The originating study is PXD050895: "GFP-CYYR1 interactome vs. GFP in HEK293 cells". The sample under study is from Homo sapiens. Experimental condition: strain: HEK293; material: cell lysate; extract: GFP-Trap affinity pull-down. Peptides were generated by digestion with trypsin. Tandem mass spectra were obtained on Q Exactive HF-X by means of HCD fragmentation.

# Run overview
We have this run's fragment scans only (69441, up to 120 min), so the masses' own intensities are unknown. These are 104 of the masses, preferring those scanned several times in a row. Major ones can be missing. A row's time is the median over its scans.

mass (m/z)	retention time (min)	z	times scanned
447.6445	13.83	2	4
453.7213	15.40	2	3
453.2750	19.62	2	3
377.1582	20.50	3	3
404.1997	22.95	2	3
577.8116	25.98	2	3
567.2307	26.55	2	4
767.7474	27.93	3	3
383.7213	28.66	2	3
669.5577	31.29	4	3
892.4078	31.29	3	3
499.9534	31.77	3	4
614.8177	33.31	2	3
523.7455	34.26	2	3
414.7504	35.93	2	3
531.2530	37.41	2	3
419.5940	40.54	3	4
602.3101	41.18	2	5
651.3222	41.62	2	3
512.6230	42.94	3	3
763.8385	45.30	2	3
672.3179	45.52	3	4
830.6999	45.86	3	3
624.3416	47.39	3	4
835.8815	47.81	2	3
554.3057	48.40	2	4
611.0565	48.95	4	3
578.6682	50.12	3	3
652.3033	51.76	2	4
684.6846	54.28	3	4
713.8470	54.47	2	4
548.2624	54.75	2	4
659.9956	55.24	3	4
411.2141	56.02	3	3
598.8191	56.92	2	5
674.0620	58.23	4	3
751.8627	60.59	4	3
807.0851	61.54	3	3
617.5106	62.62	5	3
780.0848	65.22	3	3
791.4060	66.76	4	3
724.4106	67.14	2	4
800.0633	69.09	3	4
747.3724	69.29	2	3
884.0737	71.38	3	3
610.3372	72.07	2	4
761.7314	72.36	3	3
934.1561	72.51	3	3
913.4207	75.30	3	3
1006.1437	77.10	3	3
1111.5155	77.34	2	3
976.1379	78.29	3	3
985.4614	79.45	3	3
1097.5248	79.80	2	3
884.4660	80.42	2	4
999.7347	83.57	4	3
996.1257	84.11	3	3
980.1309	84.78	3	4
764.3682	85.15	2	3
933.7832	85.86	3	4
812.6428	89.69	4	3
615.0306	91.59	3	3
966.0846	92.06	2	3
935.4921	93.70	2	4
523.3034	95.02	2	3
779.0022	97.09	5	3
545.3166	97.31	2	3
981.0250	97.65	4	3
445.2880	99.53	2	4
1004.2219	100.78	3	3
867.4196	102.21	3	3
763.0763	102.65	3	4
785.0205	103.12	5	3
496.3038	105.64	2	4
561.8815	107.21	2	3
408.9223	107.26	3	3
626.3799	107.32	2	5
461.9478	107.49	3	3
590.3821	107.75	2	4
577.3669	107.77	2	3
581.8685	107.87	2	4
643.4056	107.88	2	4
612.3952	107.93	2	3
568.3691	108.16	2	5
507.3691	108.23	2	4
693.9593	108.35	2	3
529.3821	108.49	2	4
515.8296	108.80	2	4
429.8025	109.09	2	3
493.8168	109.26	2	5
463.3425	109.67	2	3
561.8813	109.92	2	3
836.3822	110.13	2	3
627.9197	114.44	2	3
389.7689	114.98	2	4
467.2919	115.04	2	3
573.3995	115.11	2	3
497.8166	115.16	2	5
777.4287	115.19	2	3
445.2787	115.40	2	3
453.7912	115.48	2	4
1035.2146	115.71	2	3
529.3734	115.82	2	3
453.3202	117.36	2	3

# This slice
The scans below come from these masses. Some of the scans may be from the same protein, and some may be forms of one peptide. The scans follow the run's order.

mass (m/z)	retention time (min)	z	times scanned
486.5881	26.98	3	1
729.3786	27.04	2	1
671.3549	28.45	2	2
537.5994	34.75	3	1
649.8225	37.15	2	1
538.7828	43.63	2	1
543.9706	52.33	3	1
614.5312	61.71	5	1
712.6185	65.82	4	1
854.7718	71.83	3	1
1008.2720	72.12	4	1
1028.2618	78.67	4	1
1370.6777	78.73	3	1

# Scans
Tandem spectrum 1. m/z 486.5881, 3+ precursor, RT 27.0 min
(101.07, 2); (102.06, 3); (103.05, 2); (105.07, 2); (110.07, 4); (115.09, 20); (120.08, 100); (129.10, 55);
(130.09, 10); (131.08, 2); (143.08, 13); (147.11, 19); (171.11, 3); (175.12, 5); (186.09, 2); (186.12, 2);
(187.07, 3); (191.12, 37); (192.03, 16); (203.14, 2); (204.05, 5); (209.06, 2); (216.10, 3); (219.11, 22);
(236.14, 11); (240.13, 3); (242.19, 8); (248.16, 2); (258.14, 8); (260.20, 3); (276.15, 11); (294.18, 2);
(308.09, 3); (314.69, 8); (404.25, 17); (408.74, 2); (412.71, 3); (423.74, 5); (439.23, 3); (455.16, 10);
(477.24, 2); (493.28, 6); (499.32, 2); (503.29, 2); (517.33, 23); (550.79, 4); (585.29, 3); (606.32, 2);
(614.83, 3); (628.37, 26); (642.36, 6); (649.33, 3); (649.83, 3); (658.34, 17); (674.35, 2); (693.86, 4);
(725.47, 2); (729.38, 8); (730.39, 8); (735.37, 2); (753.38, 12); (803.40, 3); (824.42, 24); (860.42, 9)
Fragment ions: 120.08 [immonium F], 129.10 [y(1)-H2O], 115.09 [a(2)], 147.11 [y(1)], 658.34 [y(11)++], 143.08 [b(2)], 276.15 [y(2)], 130.09 [y(1)-NH3], 258.14 [y(2)-H2O], 729.38 [prec++], 493.28 [y(8)++], 693.86 [y(12)++], 110.07 [immonium H], 550.79 [y(9)++], 102.06 [immonium E], 439.23 [y(11)+++], 649.83 [y(11)-NH3++], 649.33 [y(11)-H2O++], 614.83 [y(10)++], 101.07 [immonium Q], 606.32 [y(10)-NH3++]
Proposed peptide: AASQDHVRGFLEK (prob. 99%)
Source protein: Nitric oxide synthase-interacting protein (NOSIP, Q9Y314)

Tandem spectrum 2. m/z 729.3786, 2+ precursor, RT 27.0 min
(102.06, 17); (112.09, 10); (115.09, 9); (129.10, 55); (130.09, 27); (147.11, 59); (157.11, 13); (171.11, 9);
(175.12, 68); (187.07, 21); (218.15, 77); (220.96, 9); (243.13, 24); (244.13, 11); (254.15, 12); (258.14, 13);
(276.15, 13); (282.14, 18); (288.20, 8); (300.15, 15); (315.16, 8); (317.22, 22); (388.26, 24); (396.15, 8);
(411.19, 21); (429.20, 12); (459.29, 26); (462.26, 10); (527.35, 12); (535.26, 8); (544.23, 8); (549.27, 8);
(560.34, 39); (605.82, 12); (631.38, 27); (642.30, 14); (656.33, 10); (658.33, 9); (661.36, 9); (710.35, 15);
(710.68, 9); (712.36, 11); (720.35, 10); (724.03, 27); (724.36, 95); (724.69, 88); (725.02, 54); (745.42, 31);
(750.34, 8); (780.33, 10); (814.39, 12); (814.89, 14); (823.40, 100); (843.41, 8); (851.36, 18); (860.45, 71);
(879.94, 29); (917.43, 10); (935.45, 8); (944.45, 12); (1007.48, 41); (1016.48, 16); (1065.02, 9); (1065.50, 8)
The same neutral mass as scan 1, at another charge and at about the same time. Shared peaks include scan 1's y(1), y(2) and y(11)++.
Fragment ions: 147.11 [y(1)], 129.10 [y(1)-H2O], 130.09 [y(1)-NH3], 102.06 [immonium E], 276.15 [y(2)], 258.14 [y(2)-H2O], 605.82 [y(10)-H2O++], 112.09 [immonium R-NH3], 656.33 [b(12)++], 658.33 [y(11)++], 115.09 [a(2)], 535.26 [b(10)++]
Proposed peptide: AASQDHVRGFLEK (prob. 90%)
Source protein: Nitric oxide synthase-interacting protein (NOSIP, Q9Y314)

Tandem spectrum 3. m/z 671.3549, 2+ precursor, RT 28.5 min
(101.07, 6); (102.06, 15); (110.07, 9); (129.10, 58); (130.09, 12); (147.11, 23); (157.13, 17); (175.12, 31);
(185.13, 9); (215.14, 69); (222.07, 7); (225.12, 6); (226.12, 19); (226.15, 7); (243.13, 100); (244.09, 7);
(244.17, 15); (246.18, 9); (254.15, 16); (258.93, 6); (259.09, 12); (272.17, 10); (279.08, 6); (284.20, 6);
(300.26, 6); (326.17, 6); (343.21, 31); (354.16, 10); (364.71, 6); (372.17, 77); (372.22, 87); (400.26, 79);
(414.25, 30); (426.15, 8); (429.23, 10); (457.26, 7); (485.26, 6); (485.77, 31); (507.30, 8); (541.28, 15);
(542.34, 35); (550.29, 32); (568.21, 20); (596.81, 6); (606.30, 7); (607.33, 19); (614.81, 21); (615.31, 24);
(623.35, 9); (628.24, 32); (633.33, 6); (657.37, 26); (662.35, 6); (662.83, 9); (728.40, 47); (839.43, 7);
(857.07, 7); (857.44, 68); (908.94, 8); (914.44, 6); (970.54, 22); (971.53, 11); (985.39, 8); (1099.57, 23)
Fragment ions: 243.13 [b(2)], 372.17 [b(3)], 215.14 [a(2)], 857.44 [y(8)], 728.40 [y(7)], 542.34 [y(5)], 550.29 [y(10)++], 343.21 [y(3)], 175.12 [y(1)], 485.77 [y(9)++], 414.25 [y(4)], 657.37 [y(6)], 615.31 [y(11)++ 13C], 1099.57 [y(10)], 970.54 [y(9)], 614.81 [y(11)++], 102.06 [immonium E], 541.28 [y(10)-H2O++], 259.09 [EE internal], 354.16 [b(3)-H2O], 429.23 [y(8)++], 662.83 [prec-NH3++], 457.26 [a(4)], 839.43 [y(8)-H2O], 606.30 [y(11)-NH3++], 364.71 [y(7)++], 485.26 [b(4)], 225.12 [b(2)-H2O], 662.35 [prec-H2O++]
Proposed peptide: LEEIEADKAPAR (prob. 99%)
Source protein: ATP-binding cassette sub-family F member 3 (ABCF3, Q9NUQ8)

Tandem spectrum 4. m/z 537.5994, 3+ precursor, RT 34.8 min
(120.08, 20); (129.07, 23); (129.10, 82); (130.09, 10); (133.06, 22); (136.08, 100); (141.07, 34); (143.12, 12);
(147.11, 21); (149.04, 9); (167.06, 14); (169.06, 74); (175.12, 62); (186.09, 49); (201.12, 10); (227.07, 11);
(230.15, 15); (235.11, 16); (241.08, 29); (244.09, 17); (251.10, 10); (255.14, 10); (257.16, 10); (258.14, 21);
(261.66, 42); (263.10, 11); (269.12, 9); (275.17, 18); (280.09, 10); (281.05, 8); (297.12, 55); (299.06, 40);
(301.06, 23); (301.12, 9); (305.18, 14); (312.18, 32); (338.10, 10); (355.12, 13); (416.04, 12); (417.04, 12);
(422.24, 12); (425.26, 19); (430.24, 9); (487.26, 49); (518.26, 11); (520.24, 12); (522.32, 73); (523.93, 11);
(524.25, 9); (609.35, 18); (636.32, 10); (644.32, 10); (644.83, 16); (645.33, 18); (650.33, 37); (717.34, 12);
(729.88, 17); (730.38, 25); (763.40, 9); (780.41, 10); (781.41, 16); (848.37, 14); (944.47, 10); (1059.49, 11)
Fragment ions: 136.08 [immonium Y], 175.12 [y(1)], 487.26 [b(4)], 650.33 [y(6)], 120.08 [b(2)-H2O++], 848.37 [b(7)], 717.34 [b(6)], 257.16 [b(2)], 255.14 [y(2)-NH3], 763.40 [y(7)], 430.24 [y(4)]
Proposed peptide: KQTETEMLYGSAPR (prob. 99%)
Source protein: Protein regulator of cytokinesis 1 (PRC1, O43663)
Likely interfering peptide: EGQEDQGLTKDYGNSPLHR (4+, m/z 536.76): 312.18 [y(2)], 425.26 [y(3)], 522.32 [y(4)], 609.35 [y(5)], 780.41 [y(7)]

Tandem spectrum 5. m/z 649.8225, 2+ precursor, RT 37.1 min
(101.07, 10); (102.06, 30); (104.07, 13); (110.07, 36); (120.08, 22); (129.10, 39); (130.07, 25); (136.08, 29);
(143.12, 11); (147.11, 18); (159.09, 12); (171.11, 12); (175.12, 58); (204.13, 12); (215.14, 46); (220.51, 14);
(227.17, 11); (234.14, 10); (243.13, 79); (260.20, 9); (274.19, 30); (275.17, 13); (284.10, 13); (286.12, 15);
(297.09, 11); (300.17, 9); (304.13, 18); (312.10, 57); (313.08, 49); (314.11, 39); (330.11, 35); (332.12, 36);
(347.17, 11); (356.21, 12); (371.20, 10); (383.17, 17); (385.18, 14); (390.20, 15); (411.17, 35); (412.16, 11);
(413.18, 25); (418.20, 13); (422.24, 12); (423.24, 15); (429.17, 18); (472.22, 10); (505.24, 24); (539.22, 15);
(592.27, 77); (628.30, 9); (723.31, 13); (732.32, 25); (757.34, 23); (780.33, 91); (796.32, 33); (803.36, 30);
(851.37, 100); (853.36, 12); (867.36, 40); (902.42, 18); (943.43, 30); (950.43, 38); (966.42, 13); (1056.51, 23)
Fragment ions: 243.13 [b(2)], 215.14 [a(2)], 129.10 [y(1)-H2O], 110.07 [immonium H], 102.06 [immonium E], 943.43 [y(7)], 757.34 [y(6)], 1056.51 [y(8)], 147.11 [y(1)], 159.09 [immonium W], 356.21 [b(3)], 234.14 [y(2)], 371.20 [y(3)], 101.07 [immonium Q], 472.22 [y(7)++], 628.30 [y(5)]
Proposed peptide: IELWEQEHSK (prob. 99%)
Source protein: Protein regulator of cytokinesis 1 (PRC1, O43663)

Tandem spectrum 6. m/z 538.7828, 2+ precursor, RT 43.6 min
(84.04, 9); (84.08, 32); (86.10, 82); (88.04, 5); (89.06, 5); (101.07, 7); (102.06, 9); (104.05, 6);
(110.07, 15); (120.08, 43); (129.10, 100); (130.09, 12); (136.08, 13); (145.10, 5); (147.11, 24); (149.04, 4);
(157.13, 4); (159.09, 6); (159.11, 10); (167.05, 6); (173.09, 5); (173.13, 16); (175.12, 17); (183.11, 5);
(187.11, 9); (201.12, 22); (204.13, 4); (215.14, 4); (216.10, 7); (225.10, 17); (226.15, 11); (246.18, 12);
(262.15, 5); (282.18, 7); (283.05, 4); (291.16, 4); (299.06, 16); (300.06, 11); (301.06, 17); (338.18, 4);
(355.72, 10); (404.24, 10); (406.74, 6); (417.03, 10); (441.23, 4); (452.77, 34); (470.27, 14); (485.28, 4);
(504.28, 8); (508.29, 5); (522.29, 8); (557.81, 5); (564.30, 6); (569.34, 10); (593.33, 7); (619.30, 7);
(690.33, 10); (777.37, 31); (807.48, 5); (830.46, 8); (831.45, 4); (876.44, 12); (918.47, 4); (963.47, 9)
Fragment ions: 86.10 [immonium L/I], 777.37 [y(7)], 201.12 [b(2)], 175.12 [y(1)], 173.13 [a(2)], 876.44 [y(8)], 690.33 [y(6)], 963.47 [y(9)], 84.04 [immonium E-H2O], 102.06 [immonium E], 504.28 [y(4)], 282.18 [b(3)-H2O], 619.30 [y(5)], 183.11 [b(2)-H2O], 88.04 [immonium D], 262.15 [y(2)]
Proposed peptide: LSVSADLESR (prob. 99%)
Source protein: ATP-binding cassette sub-family F member 3 (ABCF3, Q9NUQ8)

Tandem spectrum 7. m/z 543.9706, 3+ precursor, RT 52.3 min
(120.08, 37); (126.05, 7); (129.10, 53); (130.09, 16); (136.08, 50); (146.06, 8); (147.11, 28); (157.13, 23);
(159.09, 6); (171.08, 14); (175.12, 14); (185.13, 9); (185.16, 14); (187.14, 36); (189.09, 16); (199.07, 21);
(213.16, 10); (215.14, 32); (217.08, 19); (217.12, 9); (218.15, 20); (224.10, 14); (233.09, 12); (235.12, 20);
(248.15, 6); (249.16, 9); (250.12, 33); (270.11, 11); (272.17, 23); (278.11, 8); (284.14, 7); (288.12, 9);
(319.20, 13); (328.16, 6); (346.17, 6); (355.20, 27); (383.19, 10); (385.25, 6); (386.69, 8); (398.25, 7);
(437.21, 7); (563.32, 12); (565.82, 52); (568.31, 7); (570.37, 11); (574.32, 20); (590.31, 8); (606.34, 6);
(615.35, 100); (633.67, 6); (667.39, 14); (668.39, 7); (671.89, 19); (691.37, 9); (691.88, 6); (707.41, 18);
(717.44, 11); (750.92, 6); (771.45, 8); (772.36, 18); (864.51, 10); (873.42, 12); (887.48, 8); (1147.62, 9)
Fragment ions: 615.35 [y(11)++], 129.10 [y(1)-H2O], 565.82 [y(10)++], 120.08 [immonium F], 147.11 [y(1)], 157.13 [AI-CO internal], 199.07 [b(2)-H2O], 218.15 [y(2)], 671.89 [y(12)++], 217.08 [b(2)], 707.41 [y(13)++], 130.09 [y(1)-NH3], 189.09 [a(2)], 185.16 [IV-CO internal], 319.20 [y(3)], 563.32 [y(5)], 270.11 [b(3)-H2O], 383.19 [b(4)-H2O], 213.16 [IV internal], 288.12 [b(3)], 185.13 [AI internal], 750.92 [y(14)++], 606.34 [y(11)-H2O++], 346.17 [PFT internal], 328.16 [PFT-H2O internal]
Proposed peptide: ESAIVSRPLNPFTAK (prob. 99%)
Source protein: Nitric oxide synthase-interacting protein (NOSIP, Q9Y314)

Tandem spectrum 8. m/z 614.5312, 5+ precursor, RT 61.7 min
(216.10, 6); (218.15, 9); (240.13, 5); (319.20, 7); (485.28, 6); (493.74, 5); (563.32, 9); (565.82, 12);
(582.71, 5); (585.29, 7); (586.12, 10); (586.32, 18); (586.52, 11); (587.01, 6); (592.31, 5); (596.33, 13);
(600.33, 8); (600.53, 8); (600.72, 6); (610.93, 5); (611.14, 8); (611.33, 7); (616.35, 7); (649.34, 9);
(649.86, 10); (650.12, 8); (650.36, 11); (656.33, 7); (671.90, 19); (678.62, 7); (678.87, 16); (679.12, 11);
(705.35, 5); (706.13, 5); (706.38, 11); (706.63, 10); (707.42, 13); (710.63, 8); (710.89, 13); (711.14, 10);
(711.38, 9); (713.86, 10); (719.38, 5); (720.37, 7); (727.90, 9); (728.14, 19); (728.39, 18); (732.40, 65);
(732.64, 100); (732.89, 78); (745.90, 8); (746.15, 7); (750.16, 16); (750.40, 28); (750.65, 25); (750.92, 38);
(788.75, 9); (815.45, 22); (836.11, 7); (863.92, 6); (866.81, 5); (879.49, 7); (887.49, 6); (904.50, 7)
Relative to scan 7, the neutral mass is about 1438.73 Da heavier. Recurring here: that scan's y(2), y(3), y(5), y(10)++, y(12)++ and y(13)++.
Fragment ions: 815.45 [y(15)++], 671.90 [y(12)++], 586.32 [y(26)^5 13C], 707.42 [y(13)++], 565.82 [y(10)++], 586.52 [y(26)^5 13C2], 586.12 [y(26)^5], 218.15 [y(2)], 563.32 [y(5)], 600.53 [y(27)^5 13C], 600.33 [y(27)^5], 319.20 [y(3)], 836.11 [b(23)+++], 720.37 [b(13)++], 656.33 [b(12)++], 904.50 [y(24)+++], 863.92 [b(16)++], 600.72 [y(27)^5 13C2], 610.93 [prec-H2O^5]
Proposed peptide: AASQDHVRGFLEKESAIVSRPLNPFTAK (prob. 90%)
Source protein: Nitric oxide synthase-interacting protein (NOSIP, Q9Y314)

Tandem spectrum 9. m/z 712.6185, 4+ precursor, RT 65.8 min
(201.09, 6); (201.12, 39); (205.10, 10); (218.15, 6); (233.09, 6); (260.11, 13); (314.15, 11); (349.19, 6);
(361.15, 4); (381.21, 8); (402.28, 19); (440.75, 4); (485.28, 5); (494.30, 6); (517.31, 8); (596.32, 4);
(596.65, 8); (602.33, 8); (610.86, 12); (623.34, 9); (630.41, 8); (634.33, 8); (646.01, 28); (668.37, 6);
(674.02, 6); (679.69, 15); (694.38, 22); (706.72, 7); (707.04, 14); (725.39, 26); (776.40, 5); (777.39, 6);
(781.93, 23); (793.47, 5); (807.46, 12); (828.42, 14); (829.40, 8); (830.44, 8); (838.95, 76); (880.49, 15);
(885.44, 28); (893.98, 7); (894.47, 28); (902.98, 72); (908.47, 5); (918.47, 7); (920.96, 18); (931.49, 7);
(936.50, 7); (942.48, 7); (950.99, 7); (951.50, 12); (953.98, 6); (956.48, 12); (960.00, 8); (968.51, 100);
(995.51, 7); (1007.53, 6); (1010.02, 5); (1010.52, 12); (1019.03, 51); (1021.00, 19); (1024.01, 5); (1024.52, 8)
Fragment ions: 201.12 [y(2)-NH3], 885.44 [b(17)++], 694.38 [y(6)], 1021.00 [b(20)++], 920.96 [b(18)++], 828.42 [b(7)], 807.46 [y(7)], 956.48 [b(19)++], 1010.52 [y(20)++], 623.34 [y(5)], 381.21 [y(3)], 995.51 [b(9)-NH3], 936.50 [y(8)], 494.30 [y(4)], 674.02 [y(20)+++], 218.15 [y(2)], 953.98 [y(19)++]
Proposed peptide: ERELTAQIAAGRAEGSEAAELAEIYAK (prob. 90%)
Source protein: ATP-binding cassette sub-family F member 3 (ABCF3, Q9NUQ8)

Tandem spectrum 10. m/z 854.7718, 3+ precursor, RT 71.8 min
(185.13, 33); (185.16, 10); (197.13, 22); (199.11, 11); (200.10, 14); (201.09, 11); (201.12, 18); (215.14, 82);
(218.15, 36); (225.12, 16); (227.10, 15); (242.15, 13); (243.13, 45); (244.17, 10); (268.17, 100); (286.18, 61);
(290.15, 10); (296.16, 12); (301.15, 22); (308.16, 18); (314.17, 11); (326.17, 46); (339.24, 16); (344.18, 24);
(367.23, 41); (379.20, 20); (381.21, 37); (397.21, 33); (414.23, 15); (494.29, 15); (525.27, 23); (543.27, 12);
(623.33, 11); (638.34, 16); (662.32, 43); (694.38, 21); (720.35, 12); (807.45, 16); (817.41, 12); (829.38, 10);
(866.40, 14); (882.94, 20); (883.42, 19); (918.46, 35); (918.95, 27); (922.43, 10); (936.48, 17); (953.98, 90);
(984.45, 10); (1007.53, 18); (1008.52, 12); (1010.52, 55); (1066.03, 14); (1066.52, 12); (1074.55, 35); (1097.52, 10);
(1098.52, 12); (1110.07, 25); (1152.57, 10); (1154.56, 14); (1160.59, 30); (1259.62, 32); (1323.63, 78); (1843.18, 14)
Relative to scan 9, the neutral mass is about 285.15 Da lighter. Shared peaks include that scan's y(2), y(3), y(4), y(5), y(6), y(7), y(19)++ and y(20)++. Moved by the same mass: scan 9's b(7) to 543.27 (b(5) here).
Fragment ions: 268.17 [LTA-H2O internal], 953.98 [y(19)++], 215.14 [a(2)], 286.18 [LTA internal], 1010.52 [y(20)++], 326.17 [b(3)-H2O], 243.13 [b(2)], 381.21 [y(3)], 218.15 [y(2)], 1074.55 [y(21)++], 918.46 [y(18)++], 397.21 [b(4)-H2O], 185.13 [IA internal], 1160.59 [y(23)++], 1110.07 [y(22)++], 344.18 [b(3)], 525.27 [b(5)-H2O], 301.15 [TAQ internal], 694.38 [y(6)], 882.94 [y(17)++], 1007.53 [y(9)], 201.12 [y(2)-NH3], 638.34 [b(6)-H2O], 807.45 [y(7)], 225.12 [b(2)-H2O], 494.29 [y(4)], 414.23 [LTAQ internal], 200.10 [AQ internal], 1066.03 [y(21)-NH3++], 242.15 [QI internal], 296.16 [AEL-H2O internal], 543.27 [b(5)], 314.17 [AEL internal], 623.33 [y(5)], 201.09 [AE internal]
Proposed peptide: ELTAQIAAGRAEGSEAAELAEIYAK (prob. 99%)
Source protein: ATP-binding cassette sub-family F member 3 (ABCF3, Q9NUQ8)

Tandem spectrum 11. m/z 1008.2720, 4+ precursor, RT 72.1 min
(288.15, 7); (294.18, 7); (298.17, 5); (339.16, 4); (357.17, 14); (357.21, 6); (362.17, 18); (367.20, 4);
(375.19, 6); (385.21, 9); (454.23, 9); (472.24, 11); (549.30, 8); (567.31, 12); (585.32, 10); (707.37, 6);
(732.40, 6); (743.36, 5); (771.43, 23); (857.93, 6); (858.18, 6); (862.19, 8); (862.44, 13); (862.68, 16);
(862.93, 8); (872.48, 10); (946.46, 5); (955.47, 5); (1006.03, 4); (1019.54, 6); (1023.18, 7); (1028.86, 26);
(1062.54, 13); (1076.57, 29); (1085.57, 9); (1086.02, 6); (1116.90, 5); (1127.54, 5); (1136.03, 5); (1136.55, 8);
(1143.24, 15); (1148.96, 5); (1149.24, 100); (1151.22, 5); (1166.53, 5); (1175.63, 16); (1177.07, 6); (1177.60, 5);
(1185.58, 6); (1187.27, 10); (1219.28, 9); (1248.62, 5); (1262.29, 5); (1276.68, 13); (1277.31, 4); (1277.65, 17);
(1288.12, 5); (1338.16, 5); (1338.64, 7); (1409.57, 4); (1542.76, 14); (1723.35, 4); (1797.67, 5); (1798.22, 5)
Fragment ions: 1149.24 [y(33)+++], 1076.57 [y(10)], 1028.86 [y(30)+++], 771.43 [y(7)], 362.17 [PYT internal], 1277.65 [y(37)+++ 13C], 1175.63 [y(11)], 357.17 [b(4)-H2O], 1542.76 [y(30)++], 1276.68 [y(12)], 1062.54 [y(31)+++], 862.44 [b(17)-H2O++], 567.31 [b(6)-H2O], 472.24 [b(5)], 585.32 [b(6)], 872.48 [y(8)], 454.23 [b(5)-H2O], 385.21 [SSPI internal], 1219.28 [y(35)+++], 862.93 [b(17)-NH3++], 288.15 [b(3)], 1185.58 [b(35)+++], 375.19 [b(4)], 1019.54 [y(9)], 707.37 [y(13)++], 1116.90 [y(32)+++], 298.17 [SPI internal], 1723.35 [y(33)++], 1277.31 [y(37)+++]
Proposed peptide: TVSSPIPYTPSPSSSRPISPGLSYASHTVGFTPPTSLTR (prob. 90%)
Source protein: Coiled-coil domain-containing protein 6 (CCDC6, Q16204)

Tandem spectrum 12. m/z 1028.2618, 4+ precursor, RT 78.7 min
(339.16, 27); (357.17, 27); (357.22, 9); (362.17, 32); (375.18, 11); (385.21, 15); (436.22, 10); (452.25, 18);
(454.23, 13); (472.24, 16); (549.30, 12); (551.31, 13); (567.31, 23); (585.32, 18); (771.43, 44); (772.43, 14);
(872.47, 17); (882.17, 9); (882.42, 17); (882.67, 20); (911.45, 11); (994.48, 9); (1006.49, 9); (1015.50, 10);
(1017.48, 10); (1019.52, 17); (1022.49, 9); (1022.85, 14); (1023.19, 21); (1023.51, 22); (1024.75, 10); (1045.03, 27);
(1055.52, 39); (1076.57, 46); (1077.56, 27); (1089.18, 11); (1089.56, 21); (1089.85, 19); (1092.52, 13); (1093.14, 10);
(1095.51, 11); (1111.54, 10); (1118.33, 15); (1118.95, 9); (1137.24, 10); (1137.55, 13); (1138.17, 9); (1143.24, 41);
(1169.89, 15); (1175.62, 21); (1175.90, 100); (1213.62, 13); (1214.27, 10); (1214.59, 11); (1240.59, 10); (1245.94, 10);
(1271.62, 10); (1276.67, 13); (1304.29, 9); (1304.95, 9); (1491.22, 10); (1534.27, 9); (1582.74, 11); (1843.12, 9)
Fragment ions: 1175.90 [y(33)+++], 1076.57 [y(10)], 771.43 [y(7)], 1055.52 [y(30)+++], 362.17 [PYT internal], 1045.03 [y(20)++], 357.17 [b(4)-H2O], 567.31 [b(6)-H2O], 1175.62 [y(11)], 452.25 [PISPG internal], 585.32 [b(6)], 872.47 [y(8)], 472.24 [b(5)], 385.21 [SSPI internal], 454.23 [b(5)-H2O], 1276.67 [y(12)], 1213.62 [y(34)+++], 911.45 [y(17)++], 1089.18 [y(31)+++], 375.18 [b(4)], 1582.74 [y(30)++], 1245.94 [y(35)+++], 1534.27 [y(29)++]
Proposed peptide: TVSSPIPYTPS[+79.9663]PSSSRPISPGLSYASHTVGFTPPTSLTR (prob. 35%) or TVSSPIPYTPSPSSSRPIS[+79.9663]PGLSYASHTVGFTPPTSLTR (prob. 20%) or TVSSPIPYT[+79.9663]PSPSSSRPISPGLSYASHTVGFTPPTSLTR (prob. 10%) or TVSSPIPYTPSPS[+79.9663]SSRPISPGLSYASHTVGFTPPTSLTR (prob. 5%)
Too few site-determining ions to place the modification firmly.
Source protein: Coiled-coil domain-containing protein 6 (CCDC6, Q16204), if the peptide is right

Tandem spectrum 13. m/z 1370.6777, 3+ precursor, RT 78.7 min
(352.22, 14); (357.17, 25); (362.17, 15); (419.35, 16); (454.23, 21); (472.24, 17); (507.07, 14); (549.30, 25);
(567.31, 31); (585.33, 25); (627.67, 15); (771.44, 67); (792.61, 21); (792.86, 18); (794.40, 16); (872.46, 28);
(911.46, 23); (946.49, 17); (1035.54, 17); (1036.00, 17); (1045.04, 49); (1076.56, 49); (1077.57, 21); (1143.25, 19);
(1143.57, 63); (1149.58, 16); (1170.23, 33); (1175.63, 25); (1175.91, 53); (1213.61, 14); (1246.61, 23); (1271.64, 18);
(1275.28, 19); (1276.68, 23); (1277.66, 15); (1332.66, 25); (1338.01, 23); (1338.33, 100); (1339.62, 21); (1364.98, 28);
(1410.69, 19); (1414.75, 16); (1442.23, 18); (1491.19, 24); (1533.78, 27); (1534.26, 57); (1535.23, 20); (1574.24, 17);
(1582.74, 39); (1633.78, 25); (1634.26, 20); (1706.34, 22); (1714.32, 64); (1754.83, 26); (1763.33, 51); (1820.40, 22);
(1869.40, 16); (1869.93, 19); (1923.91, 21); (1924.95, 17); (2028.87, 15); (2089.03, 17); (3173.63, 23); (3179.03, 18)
Fragment ions: 771.44 [y(7)], 1534.26 [y(29)++], 1763.33 [y(33)++], 1045.04 [y(20)++], 1076.56 [y(10)], 567.31 [b(6)-H2O], 1364.98 [prec-NH3+++], 1533.78 [y(30)-H3PO4++], 1754.83 [y(33)-NH3++], 585.33 [b(6)], 357.17 [b(4)-H2O], 1175.63 [y(11)], 911.46 [y(17)++], 1338.01 [prec-H3PO4+++], 1276.68 [y(12)], 1706.34 [y(32)-NH3++], 454.23 [b(5)-H2O], 1442.23 [y(27)++], 472.24 [b(5)], 2089.03 [y(20)], 1574.24 [y(30)-NH3++], 946.49 [b(9)], 362.17 [PYT internal]
Proposed peptide: TVSSPIPYTPSPSSSRPIS[+79.9663]PGLSYASHTVGFTPPTSLTR (prob. 35%) or TVSSPIPYTPS[+79.9663]PSSSRPISPGLSYASHTVGFTPPTSLTR (prob. 30%) or TVSSPIPYTPSPS[+79.9663]SSRPISPGLSYASHTVGFTPPTSLTR (prob. 10%) or TVSSPIPYTPSPSS[+79.9663]SRPISPGLSYASHTVGFTPPTSLTR (prob. 10%)
Too few site-determining ions to place the modification firmly.
Source protein: Coiled-coil domain-containing protein 6 (CCDC6, Q16204), if the peptide is right

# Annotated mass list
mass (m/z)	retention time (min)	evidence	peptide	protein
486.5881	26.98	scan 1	AASQDHVRGFLEK	NOSIP
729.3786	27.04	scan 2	AASQDHVRGFLEK	NOSIP
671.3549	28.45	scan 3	LEEIEADKAPAR	ABCF3
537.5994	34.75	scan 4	KQTETEMLYGSAPR	PRC1
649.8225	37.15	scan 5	IELWEQEHSK	PRC1
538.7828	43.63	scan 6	LSVSADLESR	ABCF3
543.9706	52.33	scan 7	ESAIVSRPLNPFTAK	NOSIP
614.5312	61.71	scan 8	AASQDHVRGFLEKESAIVSRPLNPFTAK	NOSIP
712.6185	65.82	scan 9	ERELTAQIAAGRAEGSEAAELAEIYAK	ABCF3
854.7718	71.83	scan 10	ELTAQIAAGRAEGSEAAELAEIYAK	ABCF3
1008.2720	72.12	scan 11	TVSSPIPYTPSPSSSRPISPGLSYASHTVGFTPPTSLTR	CCDC6
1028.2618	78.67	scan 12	TVSSPIPYTPS[+79.9663]PSSSRPISPGLSYASHTVGFTPPTSLTR (only a guess)	CCDC6, if the peptide is right
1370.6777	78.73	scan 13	TVSSPIPYTPSPSSSRPIS[+79.9663]PGLSYASHTVGFTPPTSLTR (only a guess)	CCDC6, if the peptide is right

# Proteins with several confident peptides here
- Scans 1, 2, 7 and 8: 3 peptides of Nitric oxide synthase-interacting protein (NOSIP, Q9Y314). These scans cover residues 105-132 of its 301 residues.
- Scans 3, 6, 9 and 10: 4 peptides of ATP-binding cassette sub-family F member 3 (ABCF3, Q9NUQ8). These scans cover residues 268-306 and 511-520 of its 709 residues.
- Scans 4 and 5: 2 peptides of Protein regulator of cytokinesis 1 (PRC1, O43663). These scans cover residues 410-419 and 456-469 of its 620 residues.